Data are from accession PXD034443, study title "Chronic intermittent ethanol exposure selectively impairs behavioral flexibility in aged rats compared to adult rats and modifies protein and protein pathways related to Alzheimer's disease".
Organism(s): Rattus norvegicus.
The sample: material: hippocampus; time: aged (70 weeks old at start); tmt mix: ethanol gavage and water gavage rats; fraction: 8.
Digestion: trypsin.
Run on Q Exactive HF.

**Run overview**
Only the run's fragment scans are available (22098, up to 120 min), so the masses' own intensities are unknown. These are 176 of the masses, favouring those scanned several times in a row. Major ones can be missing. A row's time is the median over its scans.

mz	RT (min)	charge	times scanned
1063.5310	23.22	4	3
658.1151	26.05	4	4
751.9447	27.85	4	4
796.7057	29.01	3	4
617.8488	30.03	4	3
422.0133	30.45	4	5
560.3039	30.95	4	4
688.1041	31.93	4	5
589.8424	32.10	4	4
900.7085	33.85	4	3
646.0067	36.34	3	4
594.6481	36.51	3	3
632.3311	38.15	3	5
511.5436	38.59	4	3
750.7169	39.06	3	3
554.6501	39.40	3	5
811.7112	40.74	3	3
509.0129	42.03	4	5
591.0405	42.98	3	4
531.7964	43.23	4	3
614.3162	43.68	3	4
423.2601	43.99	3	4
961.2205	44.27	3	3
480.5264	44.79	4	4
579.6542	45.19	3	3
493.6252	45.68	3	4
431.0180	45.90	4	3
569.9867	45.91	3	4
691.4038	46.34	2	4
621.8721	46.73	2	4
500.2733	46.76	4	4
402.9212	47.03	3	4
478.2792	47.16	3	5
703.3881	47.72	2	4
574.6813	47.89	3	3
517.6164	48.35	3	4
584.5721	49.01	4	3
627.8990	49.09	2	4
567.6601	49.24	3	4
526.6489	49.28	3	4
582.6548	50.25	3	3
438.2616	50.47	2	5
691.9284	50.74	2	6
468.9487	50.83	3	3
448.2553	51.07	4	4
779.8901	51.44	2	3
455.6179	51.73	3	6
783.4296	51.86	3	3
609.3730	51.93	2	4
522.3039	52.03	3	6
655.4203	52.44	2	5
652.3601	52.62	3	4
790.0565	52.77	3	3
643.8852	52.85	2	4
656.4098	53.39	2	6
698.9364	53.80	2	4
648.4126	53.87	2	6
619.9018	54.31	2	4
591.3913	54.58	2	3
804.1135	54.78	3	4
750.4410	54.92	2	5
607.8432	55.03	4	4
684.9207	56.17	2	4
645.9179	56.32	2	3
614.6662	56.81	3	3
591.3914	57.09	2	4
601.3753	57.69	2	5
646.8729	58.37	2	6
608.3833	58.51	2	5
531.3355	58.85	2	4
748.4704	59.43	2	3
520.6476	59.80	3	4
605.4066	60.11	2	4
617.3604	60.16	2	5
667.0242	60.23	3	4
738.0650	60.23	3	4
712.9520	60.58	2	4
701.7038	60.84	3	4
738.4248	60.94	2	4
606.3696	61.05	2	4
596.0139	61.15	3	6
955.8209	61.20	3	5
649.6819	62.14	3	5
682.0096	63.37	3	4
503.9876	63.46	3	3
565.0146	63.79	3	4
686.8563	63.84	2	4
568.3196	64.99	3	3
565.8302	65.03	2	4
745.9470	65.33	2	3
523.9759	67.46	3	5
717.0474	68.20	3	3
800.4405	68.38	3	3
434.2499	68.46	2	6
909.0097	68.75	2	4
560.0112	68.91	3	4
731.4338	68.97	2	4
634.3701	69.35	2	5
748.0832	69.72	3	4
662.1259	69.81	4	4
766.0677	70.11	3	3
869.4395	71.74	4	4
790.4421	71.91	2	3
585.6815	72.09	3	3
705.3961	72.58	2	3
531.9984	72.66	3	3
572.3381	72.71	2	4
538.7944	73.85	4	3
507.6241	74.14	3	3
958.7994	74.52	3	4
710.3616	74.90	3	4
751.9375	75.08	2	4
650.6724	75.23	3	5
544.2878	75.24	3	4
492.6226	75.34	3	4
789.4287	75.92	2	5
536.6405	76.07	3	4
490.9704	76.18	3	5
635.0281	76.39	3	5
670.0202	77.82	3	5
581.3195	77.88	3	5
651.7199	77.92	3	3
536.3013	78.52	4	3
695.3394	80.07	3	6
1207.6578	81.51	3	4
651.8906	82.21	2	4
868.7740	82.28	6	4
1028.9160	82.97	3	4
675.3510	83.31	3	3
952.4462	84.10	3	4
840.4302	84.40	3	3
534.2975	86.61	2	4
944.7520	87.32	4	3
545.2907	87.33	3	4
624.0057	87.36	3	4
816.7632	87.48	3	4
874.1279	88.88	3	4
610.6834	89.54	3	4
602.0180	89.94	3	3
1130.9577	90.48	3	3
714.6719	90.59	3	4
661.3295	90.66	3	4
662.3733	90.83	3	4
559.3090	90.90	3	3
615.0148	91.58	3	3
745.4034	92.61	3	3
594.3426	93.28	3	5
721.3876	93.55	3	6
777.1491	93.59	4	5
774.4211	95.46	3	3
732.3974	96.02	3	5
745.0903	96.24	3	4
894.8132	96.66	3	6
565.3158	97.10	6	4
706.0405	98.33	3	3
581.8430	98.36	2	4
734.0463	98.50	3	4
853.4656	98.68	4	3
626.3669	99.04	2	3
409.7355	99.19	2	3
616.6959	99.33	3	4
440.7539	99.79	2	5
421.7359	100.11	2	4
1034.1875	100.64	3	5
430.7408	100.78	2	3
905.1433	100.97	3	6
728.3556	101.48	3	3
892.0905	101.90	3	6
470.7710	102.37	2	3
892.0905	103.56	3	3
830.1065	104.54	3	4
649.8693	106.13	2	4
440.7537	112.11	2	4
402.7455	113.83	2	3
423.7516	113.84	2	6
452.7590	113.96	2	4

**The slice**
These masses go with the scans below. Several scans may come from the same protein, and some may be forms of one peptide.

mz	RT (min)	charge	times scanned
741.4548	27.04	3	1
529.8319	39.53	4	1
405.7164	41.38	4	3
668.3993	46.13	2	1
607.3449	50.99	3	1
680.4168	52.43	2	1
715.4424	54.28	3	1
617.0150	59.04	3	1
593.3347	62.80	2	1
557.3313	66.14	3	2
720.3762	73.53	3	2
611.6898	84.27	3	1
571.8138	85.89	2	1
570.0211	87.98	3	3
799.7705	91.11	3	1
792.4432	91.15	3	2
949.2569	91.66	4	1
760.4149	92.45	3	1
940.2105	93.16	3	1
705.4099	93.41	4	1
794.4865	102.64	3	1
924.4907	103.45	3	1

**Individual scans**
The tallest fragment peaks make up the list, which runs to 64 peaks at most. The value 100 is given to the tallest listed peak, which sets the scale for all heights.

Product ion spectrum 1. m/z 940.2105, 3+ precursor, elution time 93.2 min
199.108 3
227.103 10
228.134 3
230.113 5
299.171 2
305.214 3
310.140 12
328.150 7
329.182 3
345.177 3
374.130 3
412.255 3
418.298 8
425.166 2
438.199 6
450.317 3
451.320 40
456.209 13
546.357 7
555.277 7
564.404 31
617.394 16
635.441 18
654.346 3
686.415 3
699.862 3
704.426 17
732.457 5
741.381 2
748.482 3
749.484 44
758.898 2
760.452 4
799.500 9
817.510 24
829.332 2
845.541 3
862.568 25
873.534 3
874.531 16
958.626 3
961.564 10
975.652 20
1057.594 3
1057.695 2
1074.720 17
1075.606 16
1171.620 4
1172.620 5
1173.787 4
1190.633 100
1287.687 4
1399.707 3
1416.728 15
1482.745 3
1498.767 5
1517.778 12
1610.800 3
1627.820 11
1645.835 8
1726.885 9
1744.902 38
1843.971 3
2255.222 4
Candidate sequences:
1. (+304.21)-LGAASLGSNDPETQVVLINAIK(+304.21) | firm, 99%
From: Talin 2 (Tln2, D3ZA84)
Peaks accounted for: 199.108 int(PE-CO), 227.103 int(PE), 228.134 int(QV), 230.113 int(TQ), 299.171 int(INA), 305.214 whole tag, 310.140 int(PET-H2O), 328.150 int(PET), 329.182 int(TQV), 345.177 int(SLGS), 374.130 int(GSND), 412.255 int(LINA), 418.298 b(1), 451.320 y(1), 456.209 int(PETQ), 546.357 b(3), 555.277 int(PETQV), 564.404 y(2), 617.394 b(4), 635.441 y(3), 654.346 int(PETQVV), 686.415 b(5)-H2O, 704.426 b(5), 732.457 y(4)-NH3, 749.484 y(4), 799.500 b(6)-H2O, 817.510 b(6), 845.541 y(5)-NH3, 862.568 y(5), 874.531 b(7), 958.626 y(6)-NH3, 961.564 b(8), 975.652 y(6), 1057.594 b(9)-H2O, 1057.695 y(7)-NH3, 1074.720 y(7), 1075.606 b(9), 1172.620 b(10)-H2O, 1173.787 y(8), 1190.633 b(10), 1287.687 b(11), 1399.707 b(12)-NH3, 1416.728 b(12), 1517.778 b(13), 1627.820 b(14)-H2O, 1645.835 b(14), 1726.885 b(15)-H2O, 1744.902 b(15), 1843.971 b(16), 2255.222 b(20)

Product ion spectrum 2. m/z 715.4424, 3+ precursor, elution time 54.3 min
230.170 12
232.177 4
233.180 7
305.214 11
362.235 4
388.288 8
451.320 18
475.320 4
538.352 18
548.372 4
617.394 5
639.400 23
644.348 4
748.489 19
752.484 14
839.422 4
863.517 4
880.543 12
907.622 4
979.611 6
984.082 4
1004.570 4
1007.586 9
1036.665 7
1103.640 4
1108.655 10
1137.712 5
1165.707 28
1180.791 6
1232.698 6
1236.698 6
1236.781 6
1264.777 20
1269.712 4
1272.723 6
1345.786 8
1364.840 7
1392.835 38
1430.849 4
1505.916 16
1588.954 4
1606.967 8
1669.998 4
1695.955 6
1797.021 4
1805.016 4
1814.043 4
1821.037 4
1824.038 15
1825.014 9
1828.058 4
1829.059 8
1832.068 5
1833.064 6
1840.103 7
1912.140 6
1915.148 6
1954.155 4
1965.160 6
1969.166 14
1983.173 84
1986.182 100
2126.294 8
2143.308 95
Candidate sequences:
1. (+304.21)-GIK(+304.21)EEVQLTSK(+304.21) | firm, 99%
From: Stalled ribosome sensor GCN1 (Gcn1, F1LRI5)
Peaks accounted for: 305.214 whole tag, 362.235 b(1), 451.320 y(1), 475.320 b(2), 538.352 y(2), 639.400 y(3), 752.484 y(4), 863.517 y(5)-NH3, 880.543 y(5), 907.622 b(3), 979.611 y(6), 1036.665 b(4), 1108.655 y(7), 1137.712 a(5), 1165.707 b(5), 1236.781 a(6), 1264.777 b(6), 1364.840 a(7), 1392.835 b(7), 1505.916 b(8), 1588.954 b(9)-H2O, 1606.967 b(9), 1669.998 y(9)

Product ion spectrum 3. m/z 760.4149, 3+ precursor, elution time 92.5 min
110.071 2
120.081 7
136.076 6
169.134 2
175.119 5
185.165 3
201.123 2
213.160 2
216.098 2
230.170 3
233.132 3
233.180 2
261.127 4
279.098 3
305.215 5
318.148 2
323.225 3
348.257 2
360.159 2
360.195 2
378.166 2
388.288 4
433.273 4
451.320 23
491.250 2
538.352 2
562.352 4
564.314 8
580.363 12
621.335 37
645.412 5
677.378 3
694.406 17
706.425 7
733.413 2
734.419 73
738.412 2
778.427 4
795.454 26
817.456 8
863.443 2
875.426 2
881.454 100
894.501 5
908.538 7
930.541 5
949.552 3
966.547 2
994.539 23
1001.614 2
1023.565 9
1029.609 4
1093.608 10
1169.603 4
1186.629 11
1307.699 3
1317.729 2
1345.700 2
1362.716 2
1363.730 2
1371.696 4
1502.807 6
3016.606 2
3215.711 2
Candidate sequences:
1. (+304.21)-GAMGIM(+15.99)LVYDITNEK(+304.21) | firm, 99%
From: Ras-related protein Rab-8A (Rab8a, P35280) (or a close relative)
Peaks accounted for: 136.076 Imm-Y, 185.165 int(LV-CO), 213.160 int(LV), 216.098 int(TN), 233.132 int(IM(+15.99)-CO), 261.127 int(IM(+15.99)), 279.098 int(YD), 305.215 whole tag, 318.148 int(GIM(+15.99)), 360.195 int(M(+15.99)LV), 378.166 int(VYD), 433.273 b(2), 451.320 y(1), 491.250 int(LVYD), 562.352 y(2)-H2O, 564.314 b(3), 580.363 y(2), 621.335 b(4), 677.378 y(3)-NH3, 694.406 y(3), 706.425 a(5), 734.419 b(5), 778.427 y(4)-NH3, 795.454 y(4), 817.456 b(6)-CH4SO, 863.443 b(6)-H2O, 881.454 b(6), 908.538 y(5), 930.541 b(7)-CH4SO, 966.547 a(7), 994.539 b(7), 1023.565 y(6), 1029.609 b(8)-CH4SO, 1093.608 b(8), 1169.603 y(7)-NH3, 1186.629 y(7), 1307.699 b(10)-CH4SO, 1371.696 b(10)

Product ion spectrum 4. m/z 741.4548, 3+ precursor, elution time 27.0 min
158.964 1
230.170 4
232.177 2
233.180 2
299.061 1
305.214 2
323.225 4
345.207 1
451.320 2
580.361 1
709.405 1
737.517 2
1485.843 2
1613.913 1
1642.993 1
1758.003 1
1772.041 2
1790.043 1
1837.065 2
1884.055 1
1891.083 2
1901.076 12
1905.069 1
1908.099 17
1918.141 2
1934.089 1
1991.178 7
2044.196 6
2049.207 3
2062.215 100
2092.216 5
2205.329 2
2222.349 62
Candidate sequences:
1. (+304.21)-K(+304.21)SEQK(+304.21)EEK(+304.21) | good, 90%
From: Translation initiation factor IF-2, mitochondrial (Mtif2, A0ABZ3NN93)
Peaks accounted for: 305.214 whole tag, 451.320 y(1), 580.361 y(2), 709.405 y(3), 737.517 b(1), 1485.843 y(7), 1642.993 b(6), 1772.041 b(7), 2222.349 p

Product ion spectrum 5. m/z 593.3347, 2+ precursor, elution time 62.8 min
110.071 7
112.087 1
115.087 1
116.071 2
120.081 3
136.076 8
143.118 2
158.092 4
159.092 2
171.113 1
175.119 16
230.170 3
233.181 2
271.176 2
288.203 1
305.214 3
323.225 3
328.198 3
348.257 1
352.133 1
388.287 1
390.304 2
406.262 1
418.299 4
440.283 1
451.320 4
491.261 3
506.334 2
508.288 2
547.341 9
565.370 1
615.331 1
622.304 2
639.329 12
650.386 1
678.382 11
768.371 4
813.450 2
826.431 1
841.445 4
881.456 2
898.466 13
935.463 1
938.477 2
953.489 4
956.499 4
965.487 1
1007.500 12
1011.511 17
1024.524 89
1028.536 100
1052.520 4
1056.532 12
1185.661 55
Candidate sequences:
1. (+304.21)-LEMYGIR | firm, 99%
From: FERM, ARHGEF and pleckstrin domain-containing protein 1 (Farp1, F1LYQ8)
Peaks accounted for: 112.087 Imm-R-NH3, 136.076 Imm-Y, 158.092 y(1)-NH3, 175.119 y(1), 271.176 y(2)-NH3, 288.203 y(2), 305.214 whole tag, 328.198 y(3)-NH3, 352.133 int(MYG), 390.304 a(1), 418.299 b(1), 491.261 y(4)-NH3, 508.288 y(4), 547.341 b(2), 622.304 y(5)-NH3, 639.329 y(5), 650.386 a(3), 678.382 b(3), 768.371 y(6), 813.450 a(4), 841.445 b(4), 898.466 b(5), 1185.661 p

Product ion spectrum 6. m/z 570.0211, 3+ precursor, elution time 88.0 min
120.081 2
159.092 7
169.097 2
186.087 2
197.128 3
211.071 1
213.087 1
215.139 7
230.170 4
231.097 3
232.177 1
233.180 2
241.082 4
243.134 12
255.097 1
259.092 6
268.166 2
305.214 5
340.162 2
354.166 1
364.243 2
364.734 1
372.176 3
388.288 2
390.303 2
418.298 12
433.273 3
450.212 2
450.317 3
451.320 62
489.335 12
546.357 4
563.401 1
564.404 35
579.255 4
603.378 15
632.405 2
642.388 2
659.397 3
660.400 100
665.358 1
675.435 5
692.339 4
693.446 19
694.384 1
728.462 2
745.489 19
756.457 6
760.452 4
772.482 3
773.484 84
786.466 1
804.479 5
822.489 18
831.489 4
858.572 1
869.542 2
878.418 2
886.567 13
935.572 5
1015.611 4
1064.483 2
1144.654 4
Candidate sequences:
1. (+304.21)-LANGLLEELK(+304.21) | firm, 99%
From: Stalled ribosome sensor GCN1 (Gcn1, F1LRI5)
Peaks accounted for: 186.087 int(AN), 215.139 int(LE-CO), 231.097 int(EE-CO), 241.082 int(EE-H2O), 243.134 int(LE), 259.092 int(EE), 305.214 whole tag, 354.166 int(LEE-H2O), 372.176 int(LEE), 390.303 a(1), 418.298 b(1), 451.320 y(1), 489.335 b(2), 564.404 y(2), 603.378 b(3), 632.405 a(4), 642.388 b(4)-H2O, 660.400 b(4), 675.435 y(3)-H2O, 693.446 y(3), 745.489 a(5), 756.457 b(5)-NH3, 773.484 b(5), 804.479 y(4)-H2O, 822.489 y(4), 858.572 a(6), 869.542 b(6)-NH3, 886.567 b(6), 935.572 y(5), 1015.611 b(7), 1144.654 b(8)

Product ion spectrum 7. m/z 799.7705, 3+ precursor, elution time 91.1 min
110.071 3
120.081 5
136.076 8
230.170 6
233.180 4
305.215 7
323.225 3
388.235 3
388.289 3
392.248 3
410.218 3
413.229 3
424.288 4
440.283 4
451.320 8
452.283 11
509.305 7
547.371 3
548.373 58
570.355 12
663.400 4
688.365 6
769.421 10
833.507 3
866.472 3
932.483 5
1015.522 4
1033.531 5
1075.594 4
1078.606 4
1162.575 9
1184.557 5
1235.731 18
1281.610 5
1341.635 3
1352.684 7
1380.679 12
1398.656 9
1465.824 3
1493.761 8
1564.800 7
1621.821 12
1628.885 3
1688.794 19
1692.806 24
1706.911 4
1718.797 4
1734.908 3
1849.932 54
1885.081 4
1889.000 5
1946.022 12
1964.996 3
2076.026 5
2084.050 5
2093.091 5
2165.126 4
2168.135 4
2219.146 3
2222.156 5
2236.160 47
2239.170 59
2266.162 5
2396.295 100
Candidate sequences:
1. (+304.21)-FGPYYTEPVIAGLDPK(+304.21) + a sodium ion in place of a proton (+21.982 Da) (site open) | good, 90%
From: Proteasome subunit beta type-3 (Psmb3, P40112)
Peaks accounted for: 120.081 Imm-F, 136.076 Imm-Y, 305.215 whole tag, 424.288 a(1), 451.320 y(1), 452.283 b(1), 509.305 b(2), 548.373 y(2), 663.400 y(3), 769.421 b(4), 833.507 y(5), 932.483 b(5), 1015.522 b(6)-H2O, 1033.531 b(6), 1184.557 b(7), 1281.610 b(8), 1352.684 a(9), 1380.679 b(9), 1465.824 y(11), 1493.761 b(10), 1564.800 b(11), 1621.821 b(12), 1628.885 y(12), 1706.911 a(13), 1734.908 b(13), 1849.932 b(14), 1889.000 y(14), 1946.022 y(15)

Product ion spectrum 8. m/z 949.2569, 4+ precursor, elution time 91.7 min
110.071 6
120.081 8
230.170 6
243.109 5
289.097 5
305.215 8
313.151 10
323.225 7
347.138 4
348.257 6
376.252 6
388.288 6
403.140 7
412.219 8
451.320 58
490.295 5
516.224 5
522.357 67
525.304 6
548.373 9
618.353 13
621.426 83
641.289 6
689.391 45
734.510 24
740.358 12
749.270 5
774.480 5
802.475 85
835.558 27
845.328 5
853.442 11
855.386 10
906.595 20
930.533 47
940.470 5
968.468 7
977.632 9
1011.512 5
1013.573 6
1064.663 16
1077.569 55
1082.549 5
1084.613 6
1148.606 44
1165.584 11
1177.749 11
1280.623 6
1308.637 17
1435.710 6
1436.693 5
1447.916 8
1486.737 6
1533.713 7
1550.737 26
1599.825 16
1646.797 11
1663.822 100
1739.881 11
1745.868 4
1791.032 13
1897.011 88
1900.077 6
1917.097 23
Candidate sequences:
1. (+304.21)-ANQAIQM(+15.99)AC(+57.02)QNLVDPGSSPSQVLSAATIVAK(+304.21) | firm, 99%
From: Talin 2 (Tln2, D3ZA84)
Peaks accounted for: 243.109 int(NQ), 289.097 int(C(+57.02)Q), 305.215 whole tag, 313.151 int(PSQ), 347.138 int(QM(+15.99)A), 348.257 a(1), 376.252 b(1), 403.140 int(C(+57.02)QN), 412.219 int(PSQV), 451.320 y(1), 490.295 b(2), 516.224 int(C(+57.02)QNL), 522.357 y(2), 525.304 int(PSQVL), 618.353 b(3), 621.426 y(3), 689.391 b(4), 734.510 y(4), 774.480 a(5), 802.475 b(5), 835.558 y(5), 906.595 y(6), 930.533 b(6), 977.632 y(7), 1013.573 b(7)-CH4SO, 1064.663 y(8), 1077.569 b(7), 1084.613 b(8)-CH4SO, 1148.606 b(8), 1177.749 y(9), 1308.637 b(9), 1436.693 b(10), 1486.737 b(11)-CH4SO, 1533.713 b(11)-NH3, 1550.737 b(11), 1599.825 b(12)-CH4SO, 1646.797 b(12)-NH3, 1663.822 b(12), 1745.868 b(13)-NH3, 1900.077 y(17)-NH3, 1917.097 y(17)

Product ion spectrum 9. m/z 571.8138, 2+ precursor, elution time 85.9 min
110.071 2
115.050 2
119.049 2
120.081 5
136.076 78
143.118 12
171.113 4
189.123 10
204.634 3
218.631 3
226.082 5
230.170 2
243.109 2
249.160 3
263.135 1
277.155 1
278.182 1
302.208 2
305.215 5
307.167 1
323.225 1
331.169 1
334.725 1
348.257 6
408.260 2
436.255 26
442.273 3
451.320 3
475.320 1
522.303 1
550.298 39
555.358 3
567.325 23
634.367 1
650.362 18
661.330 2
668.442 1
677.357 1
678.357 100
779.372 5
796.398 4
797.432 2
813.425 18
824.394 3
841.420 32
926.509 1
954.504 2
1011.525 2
Candidate sequences:
1. (+304.21)-MNQYLGI | firm, 99%
From: Tryptophan 5-hydroxylase 2 (Tph2, Q8CGU9)
Peaks accounted for: 136.076 Imm-Y, 171.113 y(2)-H2O, 189.123 y(2), 243.109 int(NQ), 249.160 int(YL-CO), 277.155 int(YL), 302.208 y(3), 305.215 whole tag, 408.260 a(1), 436.255 b(1), 522.303 a(2), 550.298 b(2), 650.362 a(3), 661.330 b(3)-NH3, 678.357 b(3), 813.425 a(4), 824.394 b(4)-NH3, 841.420 b(4), 926.509 a(5), 954.504 b(5), 1011.525 b(6)

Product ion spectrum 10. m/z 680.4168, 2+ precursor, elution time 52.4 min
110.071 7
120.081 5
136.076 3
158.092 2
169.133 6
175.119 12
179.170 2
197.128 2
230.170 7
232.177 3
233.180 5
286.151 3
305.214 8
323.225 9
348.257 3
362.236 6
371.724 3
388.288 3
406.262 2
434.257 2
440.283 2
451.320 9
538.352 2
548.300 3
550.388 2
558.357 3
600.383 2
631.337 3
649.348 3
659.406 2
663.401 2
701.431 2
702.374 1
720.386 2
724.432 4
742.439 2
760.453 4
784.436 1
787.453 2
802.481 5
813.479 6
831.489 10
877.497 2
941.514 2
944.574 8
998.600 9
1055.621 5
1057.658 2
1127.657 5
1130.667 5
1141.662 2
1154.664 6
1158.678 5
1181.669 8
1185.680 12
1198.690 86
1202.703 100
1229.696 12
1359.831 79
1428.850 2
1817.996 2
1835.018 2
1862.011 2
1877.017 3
Candidate sequences:
1. (+304.21)-GPVTTAIIQR | good, 90%
From: Translation initiation factor IF-2, mitochondrial (Mtif2, A0ABZ3NN93)
Peaks accounted for: 158.092 y(1)-NH3, 175.119 y(1), 286.151 y(2)-NH3, 305.214 whole tag, 362.236 b(1), 558.357 b(3), 600.383 y(5), 659.406 b(4), 701.431 y(6), 742.439 b(5)-H2O, 760.453 b(5), 802.481 y(7), 813.479 b(6)-H2O, 831.489 b(6), 944.574 b(7), 998.600 y(9), 1057.658 b(8), 1359.831 p

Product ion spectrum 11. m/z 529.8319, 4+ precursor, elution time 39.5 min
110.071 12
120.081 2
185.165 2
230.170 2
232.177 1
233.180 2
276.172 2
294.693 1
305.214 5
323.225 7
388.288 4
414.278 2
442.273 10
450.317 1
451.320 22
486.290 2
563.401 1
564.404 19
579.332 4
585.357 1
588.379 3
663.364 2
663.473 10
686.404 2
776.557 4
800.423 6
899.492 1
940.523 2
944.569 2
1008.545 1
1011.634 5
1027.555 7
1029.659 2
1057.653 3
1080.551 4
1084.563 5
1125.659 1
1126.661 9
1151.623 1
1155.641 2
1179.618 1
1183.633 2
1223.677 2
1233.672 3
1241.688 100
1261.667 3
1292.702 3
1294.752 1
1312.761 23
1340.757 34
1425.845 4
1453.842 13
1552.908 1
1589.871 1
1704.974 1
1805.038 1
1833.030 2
Candidate sequences:
1. (+304.21)-HHK(+304.21)DDVLVIK(+304.21) | firm, 99%
From: Translation initiation factor IF-2, mitochondrial (Mtif2, A0ABZ3NN93)
Peaks accounted for: 110.071 Imm-H, 305.214 whole tag, 414.278 a(1), 442.273 b(1), 451.320 y(1), 564.404 y(2), 579.332 b(2), 663.364 int(K(+304.21)DD), 663.473 y(3), 776.557 y(4), 800.423 int(HK(+304.21)DD), 1011.634 b(3), 1126.661 b(4), 1223.677 b(5)-H2O, 1241.688 b(5), 1312.761 a(6), 1340.757 b(6), 1425.845 a(7), 1453.842 b(7), 1552.908 b(8)

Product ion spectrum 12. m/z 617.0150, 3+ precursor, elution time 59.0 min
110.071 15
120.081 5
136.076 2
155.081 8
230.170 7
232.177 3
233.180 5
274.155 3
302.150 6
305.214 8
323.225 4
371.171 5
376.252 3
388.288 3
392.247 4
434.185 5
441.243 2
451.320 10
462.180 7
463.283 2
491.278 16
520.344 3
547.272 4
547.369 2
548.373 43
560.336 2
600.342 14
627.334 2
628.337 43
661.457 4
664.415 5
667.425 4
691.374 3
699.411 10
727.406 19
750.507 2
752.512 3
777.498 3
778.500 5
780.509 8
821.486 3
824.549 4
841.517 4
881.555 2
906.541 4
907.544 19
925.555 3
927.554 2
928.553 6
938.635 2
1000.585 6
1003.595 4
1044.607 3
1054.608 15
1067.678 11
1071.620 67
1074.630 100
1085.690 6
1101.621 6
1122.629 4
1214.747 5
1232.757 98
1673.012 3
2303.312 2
Candidate sequences:
1. (+304.21)-GEHVPGFC(+57.02)LPK(+304.21) | firm, 99%
From: Stalled ribosome sensor GCN1 (Gcn1, F1LRI5)
Peaks accounted for: 110.071 Imm-H, 120.081 Imm-F, 302.150 int(PGF), 305.214 whole tag, 441.243 b(6)^2, 451.320 y(1), 462.180 int(PGFC(+57.02)), 463.283 a(2), 491.278 b(2), 548.373 y(2), 600.342 a(3), 628.337 b(3), 661.457 y(3), 699.411 a(4), 727.406 b(4), 821.486 y(4), 1122.629 y(7)

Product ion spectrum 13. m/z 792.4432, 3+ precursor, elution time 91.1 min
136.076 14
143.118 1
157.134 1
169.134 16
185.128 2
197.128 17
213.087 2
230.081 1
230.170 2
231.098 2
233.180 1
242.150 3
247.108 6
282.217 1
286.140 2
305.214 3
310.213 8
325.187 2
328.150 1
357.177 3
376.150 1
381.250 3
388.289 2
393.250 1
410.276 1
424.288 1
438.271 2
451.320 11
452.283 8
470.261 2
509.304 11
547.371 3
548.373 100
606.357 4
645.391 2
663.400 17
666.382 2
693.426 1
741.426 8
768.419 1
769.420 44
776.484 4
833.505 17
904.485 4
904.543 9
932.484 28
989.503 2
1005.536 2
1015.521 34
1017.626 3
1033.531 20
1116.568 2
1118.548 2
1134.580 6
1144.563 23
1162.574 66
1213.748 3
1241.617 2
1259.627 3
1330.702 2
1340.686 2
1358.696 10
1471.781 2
Compared with scan 7, the neutral mass is about 21.98 Da lighter. The peaks in common include scan 7's b(2), b(4), b(5), b(6), y(1), y(2), y(3) and y(5). Moved by the same mass: scan 7's b(7) to 1162.574, b(8) to 1259.627, b(9) to 1358.696, b(10) to 1471.781.
Candidate sequences:
1. (+304.21)-FGPYYTEPVIAGLDPK(+304.21) | firm, 99%
From: Proteasome subunit beta type-3 (Psmb3, P40112)
Peaks accounted for: 136.076 Imm-Y, 157.134 int(IA-CO), 169.134 int(PV-CO), 185.128 int(IA), 197.128 int(PV), 213.087 int(DP), 231.098 int(TE), 242.150 int(IAG), 286.140 int(GLD), 305.214 whole tag, 310.213 int(PVI), 328.150 int(TEP), 357.177 int(AGLD), 381.250 int(PVIA), 424.288 a(1), 438.271 int(PVIAG), 451.320 y(1), 452.283 b(1), 509.304 b(2), 548.373 y(2), 606.357 b(3), 645.391 y(3)-H2O, 663.400 y(3), 741.426 a(4), 769.420 b(4), 776.484 y(4), 833.505 y(5), 904.485 a(5), 904.543 y(6), 932.484 b(5), 1005.536 a(6), 1015.521 b(6)-H2O, 1017.626 y(7), 1033.531 b(6), 1134.580 a(7), 1144.563 b(7)-H2O, 1162.574 b(7), 1213.748 y(9), 1241.617 b(8)-H2O, 1259.627 b(8), 1330.702 a(9), 1340.686 b(9)-H2O, 1358.696 b(9), 1471.781 b(10)

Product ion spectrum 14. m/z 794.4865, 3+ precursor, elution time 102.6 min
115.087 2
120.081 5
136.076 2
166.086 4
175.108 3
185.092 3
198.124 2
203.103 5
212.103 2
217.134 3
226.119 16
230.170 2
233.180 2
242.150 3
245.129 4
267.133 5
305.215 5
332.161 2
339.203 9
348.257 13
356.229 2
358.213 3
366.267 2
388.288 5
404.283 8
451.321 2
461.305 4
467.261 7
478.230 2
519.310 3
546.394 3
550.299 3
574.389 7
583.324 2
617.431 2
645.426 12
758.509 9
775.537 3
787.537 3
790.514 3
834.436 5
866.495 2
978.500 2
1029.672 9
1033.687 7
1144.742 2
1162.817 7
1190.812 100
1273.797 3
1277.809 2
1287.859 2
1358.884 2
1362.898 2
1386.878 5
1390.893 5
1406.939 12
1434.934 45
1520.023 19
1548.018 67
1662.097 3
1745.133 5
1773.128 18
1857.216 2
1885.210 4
Candidate sequences:
1. (+304.21)-VGIALK(+304.21)PFLPQLQTTF | firm, 99%
From: Stalled ribosome sensor GCN1 (Gcn1, F1LRI5)
Peaks accounted for: 120.081 Imm-F, 166.086 y(1), 175.108 int(TT-CO), 185.092 int(TT-H2O), 198.124 int(PQ-CO), 203.103 int(TT), 217.134 int(PF-CO), 226.119 int(PQ), 242.150 int(QL), 245.129 int(PF), 267.133 y(2), 305.215 whole tag, 339.203 int(LPQ), 358.213 int(PFL), 404.283 b(1), 461.305 b(2), 467.261 int(PQLQ), 478.230 y(4)-H2O, 546.394 a(3), 574.389 b(3), 583.324 int(PFLPQ), 617.431 a(4), 645.426 b(4), 758.509 b(5), 790.514 int(LK(+304.21)PF), 834.436 y(7), 1162.817 a(6), 1190.812 b(6), 1287.859 b(7), 1406.939 a(8), 1434.934 b(8), 1520.023 a(9), 1548.018 b(9), 1745.133 a(11), 1773.128 b(11)

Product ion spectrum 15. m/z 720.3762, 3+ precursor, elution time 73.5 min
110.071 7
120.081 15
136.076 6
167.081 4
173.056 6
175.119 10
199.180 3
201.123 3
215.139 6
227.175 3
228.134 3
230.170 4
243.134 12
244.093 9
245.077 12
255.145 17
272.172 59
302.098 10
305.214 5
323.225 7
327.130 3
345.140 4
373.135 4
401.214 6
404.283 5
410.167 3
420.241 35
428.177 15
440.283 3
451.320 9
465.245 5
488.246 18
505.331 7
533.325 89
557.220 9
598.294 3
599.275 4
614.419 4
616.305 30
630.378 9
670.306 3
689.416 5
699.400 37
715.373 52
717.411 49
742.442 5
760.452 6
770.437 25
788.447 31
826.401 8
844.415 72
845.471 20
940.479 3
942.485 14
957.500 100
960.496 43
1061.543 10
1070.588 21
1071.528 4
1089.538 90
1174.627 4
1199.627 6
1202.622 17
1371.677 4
Candidate sequences:
1. (+304.21)-DLPSAGDEILEVQSEPR | firm, 99%
From: Translation initiation factor IF-2, mitochondrial (Mtif2, A0ABZ3NN93)
Peaks accounted for: 173.056 int(GD), 175.119 y(1), 199.180 int(IL-CO), 215.139 int(EI-CO), 227.175 int(IL), 228.134 int(VQ), 243.134 int(EI), 244.093 int(AGD), 245.077 int(DE), 255.145 y(2)-NH3, 272.172 y(2), 302.098 int(GDE), 305.214 whole tag, 327.130 int(QSE-H2O), 345.140 int(QSE), 373.135 int(AGDE), 401.214 y(3), 420.241 b(1), 428.177 int(PSAGD), 488.246 y(4), 505.331 a(2), 533.325 b(2), 557.220 int(PSAGDE), 598.294 y(5)-H2O, 599.275 y(5)-NH3, 616.305 y(5), 630.378 b(3), 689.416 a(4), 699.400 b(4)-H2O, 715.373 y(6), 717.411 b(4), 760.452 a(5), 770.437 b(5)-H2O, 788.447 b(5), 826.401 y(7)-H2O, 844.415 y(7), 845.471 b(6), 940.479 y(8)-NH3, 942.485 b(7)-H2O, 957.500 y(8), 960.496 b(7), 1061.543 a(8), 1070.588 y(9), 1071.528 b(8)-H2O, 1089.538 b(8), 1174.627 a(9), 1199.627 y(10), 1202.622 b(9), 1371.677 y(12)

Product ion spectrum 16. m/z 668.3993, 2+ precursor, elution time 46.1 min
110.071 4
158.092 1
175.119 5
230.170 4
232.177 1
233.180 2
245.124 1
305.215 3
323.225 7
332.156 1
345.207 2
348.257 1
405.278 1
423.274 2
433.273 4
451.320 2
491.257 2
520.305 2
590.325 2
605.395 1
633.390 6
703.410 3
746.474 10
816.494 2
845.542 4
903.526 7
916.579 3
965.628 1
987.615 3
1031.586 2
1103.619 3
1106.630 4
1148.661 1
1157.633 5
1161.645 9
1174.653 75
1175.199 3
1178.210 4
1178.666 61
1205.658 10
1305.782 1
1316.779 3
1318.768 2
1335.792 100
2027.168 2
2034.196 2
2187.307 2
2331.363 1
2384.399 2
Candidate sequences:
1. (+304.21)-QSIIVAASSR | firm, 99%
From: FERM, ARHGEF and pleckstrin domain-containing protein 1 (Farp1, F1LYQ8)
Peaks accounted for: 158.092 y(1)-NH3, 175.119 y(1), 245.124 y(2)-NH3, 305.215 whole tag, 332.156 y(3)-NH3, 405.278 a(1), 433.273 b(1), 491.257 y(5), 520.305 b(2), 590.325 y(6), 605.395 a(3), 633.390 b(3), 703.410 y(7), 746.474 b(4), 816.494 y(8), 845.542 b(5), 903.526 y(9), 916.579 b(6), 987.615 b(7), 1335.792 p

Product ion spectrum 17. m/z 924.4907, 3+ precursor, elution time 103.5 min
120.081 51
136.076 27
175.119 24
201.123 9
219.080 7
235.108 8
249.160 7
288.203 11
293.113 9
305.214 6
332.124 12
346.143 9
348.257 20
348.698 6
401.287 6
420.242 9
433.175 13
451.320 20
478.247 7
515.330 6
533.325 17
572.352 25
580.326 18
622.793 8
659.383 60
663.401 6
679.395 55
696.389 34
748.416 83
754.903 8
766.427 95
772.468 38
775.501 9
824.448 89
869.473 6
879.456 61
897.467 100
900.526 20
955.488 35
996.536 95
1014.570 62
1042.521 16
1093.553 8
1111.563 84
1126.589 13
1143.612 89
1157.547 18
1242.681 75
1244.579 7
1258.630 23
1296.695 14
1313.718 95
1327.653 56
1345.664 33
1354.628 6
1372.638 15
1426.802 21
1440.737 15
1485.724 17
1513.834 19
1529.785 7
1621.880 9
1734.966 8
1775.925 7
Candidate sequences:
1. (+304.21)-STSVSMVDFSIAVENQLSGNLLR | firm, 99%
From: FERM, ARHGEF and pleckstrin domain-containing protein 1 (Farp1, F1LYQ8)
Peaks accounted for: 120.081 Imm-F, 175.119 y(1), 201.123 int(SI), 219.080 int(SM), 235.108 int(FS), 288.203 y(2), 305.214 whole tag, 346.143 int(MVD), 401.287 y(3), 433.175 int(SMVD), 515.330 y(4), 572.352 y(5), 580.326 b(3), 659.383 y(6), 679.395 b(4), 748.416 b(5)-H2O, 766.427 b(5), 772.468 y(7), 869.473 a(6), 879.456 b(6)-H2O, 897.467 b(6), 900.526 y(8), 996.536 b(7), 1014.570 y(9), 1093.553 b(8)-H2O, 1111.563 b(8), 1126.589 y(10)-NH3, 1143.612 y(10), 1242.681 y(11), 1258.630 b(9), 1296.695 y(12)-NH3, 1313.718 y(12), 1327.653 b(10)-H2O, 1345.664 b(10), 1426.802 y(13), 1440.737 b(11)-H2O, 1513.834 y(14), 1529.785 b(12), 1775.925 y(16)

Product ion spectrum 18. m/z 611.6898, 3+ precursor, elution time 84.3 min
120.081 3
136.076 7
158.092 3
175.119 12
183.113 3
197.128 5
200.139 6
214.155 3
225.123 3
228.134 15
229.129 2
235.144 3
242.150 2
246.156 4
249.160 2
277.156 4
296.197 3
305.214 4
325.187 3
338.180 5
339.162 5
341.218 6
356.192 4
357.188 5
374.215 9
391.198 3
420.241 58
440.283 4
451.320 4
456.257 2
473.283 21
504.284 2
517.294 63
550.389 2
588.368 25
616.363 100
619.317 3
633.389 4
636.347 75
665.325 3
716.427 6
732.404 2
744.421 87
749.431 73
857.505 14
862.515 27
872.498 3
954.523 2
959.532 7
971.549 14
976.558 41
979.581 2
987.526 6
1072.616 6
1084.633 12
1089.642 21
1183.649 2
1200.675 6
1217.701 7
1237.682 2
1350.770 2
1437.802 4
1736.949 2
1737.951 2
Candidate sequences:
1. (+304.21)-DPVQLNLLYVQAR | firm, 99%
From: Talin 2 (Tln2, D3ZA84)
Peaks accounted for: 136.076 Imm-Y, 158.092 y(1)-NH3, 175.119 y(1), 197.128 int(PV), 200.139 int(VQ-CO), 214.155 int(QL-CO), 228.134 int(VQ), 229.129 y(2)-NH3, 242.150 int(QL), 246.156 y(2), 249.160 int(LY-CO), 277.156 int(LY), 305.214 whole tag, 325.187 int(PVQ), 341.218 int(VQL), 356.192 int(QLN), 357.188 y(3)-NH3, 374.215 y(3), 391.198 int(YVQ), 420.241 b(1), 456.257 y(4)-NH3, 473.283 y(4), 504.284 int(NLLY), 517.294 b(2), 588.368 a(3), 616.363 b(3), 619.317 y(5)-NH3, 636.347 y(5), 716.427 a(4), 732.404 y(6)-NH3, 744.421 b(4), 749.431 y(6), 857.505 b(5), 862.515 y(7), 954.523 b(6)-NH3, 959.532 y(8)-NH3, 971.549 b(6), 976.558 y(8), 1072.616 y(9)-NH3, 1084.633 b(7), 1089.642 y(9), 1200.675 y(10)-NH3, 1217.701 y(10)

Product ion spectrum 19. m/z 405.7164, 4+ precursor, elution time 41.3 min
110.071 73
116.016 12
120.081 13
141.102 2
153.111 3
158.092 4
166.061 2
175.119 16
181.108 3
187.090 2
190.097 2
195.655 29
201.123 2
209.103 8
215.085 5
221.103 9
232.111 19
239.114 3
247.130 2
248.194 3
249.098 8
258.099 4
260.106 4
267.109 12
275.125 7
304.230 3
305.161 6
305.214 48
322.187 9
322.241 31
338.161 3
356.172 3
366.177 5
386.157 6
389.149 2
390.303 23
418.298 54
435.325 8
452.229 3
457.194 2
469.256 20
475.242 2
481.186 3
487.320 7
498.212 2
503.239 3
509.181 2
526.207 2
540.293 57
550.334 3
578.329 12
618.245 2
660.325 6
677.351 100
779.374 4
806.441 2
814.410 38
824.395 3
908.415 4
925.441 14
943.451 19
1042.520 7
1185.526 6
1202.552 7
Candidate sequences:
1. (+304.21)-IC(+57.02)VEHHAFFR | firm, 99%
From: FERM, ARHGEF and pleckstrin domain-containing protein 1 (Farp1, F1LYQ8)
Peaks accounted for: 110.071 Imm-H, 120.081 Imm-F, 158.092 y(1)-NH3, 175.119 y(1), 181.108 int(HA-CO), 209.103 int(HA), 232.111 int(C(+57.02)V-CO), 239.114 int(EH-CO), 247.130 int(HH-CO), 249.098 int(EH-H2O), 260.106 int(C(+57.02)V), 267.109 int(EH), 275.125 int(HH), 305.161 y(2)-NH3, 305.214 whole tag, 322.187 y(2), 356.172 int(HAF), 366.177 int(VEH), 389.149 int(C(+57.02)VE), 390.303 a(1), 418.298 b(1), 452.229 y(3)-NH3, 469.256 y(3), 503.239 int(VEHH), 526.207 int(C(+57.02)VEH), 540.293 y(4), 550.334 a(2), 578.329 b(2), 660.325 y(5)-NH3, 677.351 y(5), 806.441 b(4), 814.410 y(6), 925.441 y(7)-H2O, 943.451 y(7), 1042.520 y(8), 1185.526 y(9)-NH3, 1202.552 y(9)

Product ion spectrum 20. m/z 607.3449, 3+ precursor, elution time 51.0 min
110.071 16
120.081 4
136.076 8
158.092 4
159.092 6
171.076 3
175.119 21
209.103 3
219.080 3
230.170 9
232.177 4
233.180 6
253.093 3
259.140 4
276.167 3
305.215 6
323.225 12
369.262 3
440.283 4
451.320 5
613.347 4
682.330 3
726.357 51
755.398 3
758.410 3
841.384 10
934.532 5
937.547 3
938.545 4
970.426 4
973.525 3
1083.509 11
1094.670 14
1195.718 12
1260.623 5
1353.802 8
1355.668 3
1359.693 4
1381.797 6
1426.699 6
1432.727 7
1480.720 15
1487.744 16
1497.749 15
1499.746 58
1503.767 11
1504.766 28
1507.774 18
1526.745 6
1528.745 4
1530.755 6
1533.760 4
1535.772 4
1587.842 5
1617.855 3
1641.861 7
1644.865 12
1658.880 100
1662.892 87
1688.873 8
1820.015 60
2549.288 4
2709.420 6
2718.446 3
Candidate sequences:
1. (+304.21)-K(+304.21)LEDTWYTR | firm, 99%
From: Anoctamin (Ano10, A0ABK0LE79)
Peaks accounted for: 136.076 Imm-Y, 158.092 y(1)-NH3, 159.092 Imm-W, 175.119 y(1), 259.140 y(2)-NH3, 276.167 y(2), 305.215 whole tag, 369.262 b(1)^2, 726.357 y(5), 841.384 y(6), 970.426 y(7), 1083.509 y(8), 1094.670 b(4), 1195.718 b(5), 1353.802 a(6), 1381.797 b(6), 1820.015 p

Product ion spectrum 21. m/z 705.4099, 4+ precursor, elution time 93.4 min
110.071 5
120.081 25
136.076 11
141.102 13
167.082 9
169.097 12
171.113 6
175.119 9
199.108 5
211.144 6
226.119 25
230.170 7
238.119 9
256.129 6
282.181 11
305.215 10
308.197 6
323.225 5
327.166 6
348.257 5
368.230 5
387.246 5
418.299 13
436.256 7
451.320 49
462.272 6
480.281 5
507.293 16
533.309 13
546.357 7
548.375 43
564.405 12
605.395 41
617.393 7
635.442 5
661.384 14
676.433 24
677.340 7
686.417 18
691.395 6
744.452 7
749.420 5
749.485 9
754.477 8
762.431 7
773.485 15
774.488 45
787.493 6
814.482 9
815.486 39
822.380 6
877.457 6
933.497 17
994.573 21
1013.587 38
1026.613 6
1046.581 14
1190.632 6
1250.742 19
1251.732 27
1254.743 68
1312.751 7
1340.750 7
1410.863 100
The same neutral mass as scan 1, at another charge and at about the same time. The peaks in common include that scan's b(1), b(3), b(4), b(10), y(1), y(2), y(3) and y(4).
Candidate sequences:
1. (+304.21)-LGAASLGSNDPETQVVLINAIK(+304.21) | good, 90%
From: Talin 2 (Tln2, D3ZA84)
Peaks accounted for: 305.215 whole tag, 418.299 b(1), 451.320 y(1), 546.357 b(3), 564.405 y(2), 617.393 b(4), 635.442 y(3), 686.417 b(5)-H2O, 749.485 y(4), 1190.632 b(10)

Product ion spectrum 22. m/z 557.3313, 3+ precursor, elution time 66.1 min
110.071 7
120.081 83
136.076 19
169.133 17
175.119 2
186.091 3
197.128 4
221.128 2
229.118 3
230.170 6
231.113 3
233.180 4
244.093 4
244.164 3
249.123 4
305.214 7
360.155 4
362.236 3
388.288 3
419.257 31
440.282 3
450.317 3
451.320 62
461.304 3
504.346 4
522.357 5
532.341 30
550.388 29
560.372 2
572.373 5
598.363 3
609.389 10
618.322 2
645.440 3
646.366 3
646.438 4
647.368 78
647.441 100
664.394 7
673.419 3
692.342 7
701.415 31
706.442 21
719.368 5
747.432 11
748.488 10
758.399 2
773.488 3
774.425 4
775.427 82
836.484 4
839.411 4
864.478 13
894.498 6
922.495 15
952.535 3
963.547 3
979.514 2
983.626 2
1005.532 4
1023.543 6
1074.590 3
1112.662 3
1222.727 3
Candidate sequences:
1. (+304.21)-NLDQFTPVK(+304.21) | firm, 99%
From: F-actin-capping protein subunit alpha-2 (Capza2, Q3T1K5)
Peaks accounted for: 120.081 Imm-F, 169.133 int(PV-CO), 197.128 int(PV), 221.128 int(FT-CO), 229.118 int(LD), 231.113 int(FT-H2O), 244.093 int(DQ), 249.123 int(FT), 305.214 whole tag, 419.257 b(1), 451.320 y(1), 504.346 a(2), 532.341 b(2), 550.388 y(2), 647.368 b(3), 647.441 y(3), 747.432 a(4), 748.488 y(4), 758.399 b(4)-NH3, 775.427 b(4), 894.498 a(5), 922.495 b(5), 1005.532 b(6)-H2O, 1023.543 b(6)

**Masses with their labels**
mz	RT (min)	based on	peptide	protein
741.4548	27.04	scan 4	(+304.21)-K(+304.21)SEQK(+304.21)EEK(+304.21)	Mtif2
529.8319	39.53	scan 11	(+304.21)-HHK(+304.21)DDVLVIK(+304.21)	Mtif2
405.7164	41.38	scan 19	(+304.21)-IC(+57.02)VEHHAFFR	Farp1
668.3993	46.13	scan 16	(+304.21)-QSIIVAASSR	Farp1
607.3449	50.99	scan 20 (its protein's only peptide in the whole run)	(+304.21)-K(+304.21)LEDTWYTR	Ano10 (rests on one peptide)
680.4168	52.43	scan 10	(+304.21)-GPVTTAIIQR	Mtif2
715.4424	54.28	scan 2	(+304.21)-GIK(+304.21)EEVQLTSK(+304.21)	Gcn1
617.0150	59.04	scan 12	(+304.21)-GEHVPGFC(+57.02)LPK(+304.21)	Gcn1
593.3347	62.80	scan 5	(+304.21)-LEMYGIR	Farp1
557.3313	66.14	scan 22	(+304.21)-NLDQFTPVK(+304.21)	Capza2
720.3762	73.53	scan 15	(+304.21)-DLPSAGDEILEVQSEPR	Mtif2
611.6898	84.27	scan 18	(+304.21)-DPVQLNLLYVQAR	Tln2
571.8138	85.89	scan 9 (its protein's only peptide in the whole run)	(+304.21)-MNQYLGI	Tph2 (rests on one peptide)
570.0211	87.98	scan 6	(+304.21)-LANGLLEELK(+304.21)	Gcn1
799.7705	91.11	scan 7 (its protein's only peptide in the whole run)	(+304.21)-FGPYYTEPVIAGLDPK(+304.21) and a sodium ion in place of a proton (+21.982 Da), position not fixed by the fragments	Psmb3 (rests on one peptide)
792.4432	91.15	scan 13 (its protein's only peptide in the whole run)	(+304.21)-FGPYYTEPVIAGLDPK(+304.21)	Psmb3 (rests on one peptide)
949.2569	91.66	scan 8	(+304.21)-ANQAIQM(+15.99)AC(+57.02)QNLVDPGSSPSQVLSAATIVAK(+304.21)	Tln2
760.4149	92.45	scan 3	(+304.21)-GAMGIM(+15.99)LVYDITNEK(+304.21)	Rab8a (or a close relative)
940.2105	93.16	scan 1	(+304.21)-LGAASLGSNDPETQVVLINAIK(+304.21)	Tln2
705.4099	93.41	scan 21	(+304.21)-LGAASLGSNDPETQVVLINAIK(+304.21)	Tln2
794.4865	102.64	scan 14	(+304.21)-VGIALK(+304.21)PFLPQLQTTF	Gcn1
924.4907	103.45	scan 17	(+304.21)-STSVSMVDFSIAVENQLSGNLLR	Farp1

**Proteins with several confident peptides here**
- Scans 1, 8, 18 and 21: 3 peptides of Talin 2 (Tln2, D3ZA84). These scans cover residues 212-224, 1474-1504 and 2067-2088 of its 2559 residues.
- Scans 2, 6, 12 and 14: 4 peptides of Stalled ribosome sensor GCN1 (Gcn1, F1LRI5). These scans cover residues 600-609, 819-829, 2248-2258 and 2337-2352 of its 2671 residues.
- Scans 4, 10, 11 and 15: 4 peptides of Translation initiation factor IF-2, mitochondrial (Mtif2, A0ABZ3NN93). These scans cover residues 372-381, 426-442, 451-458 and 681-690 of its 730 residues.
- Scans 5, 16, 17 and 19: 4 peptides of FERM, ARHGEF and pleckstrin domain-containing protein 1 (Farp1, F1LYQ8). These scans cover residues 222-228, 308-317, 836-845 and 923-945 of its 1049 residues.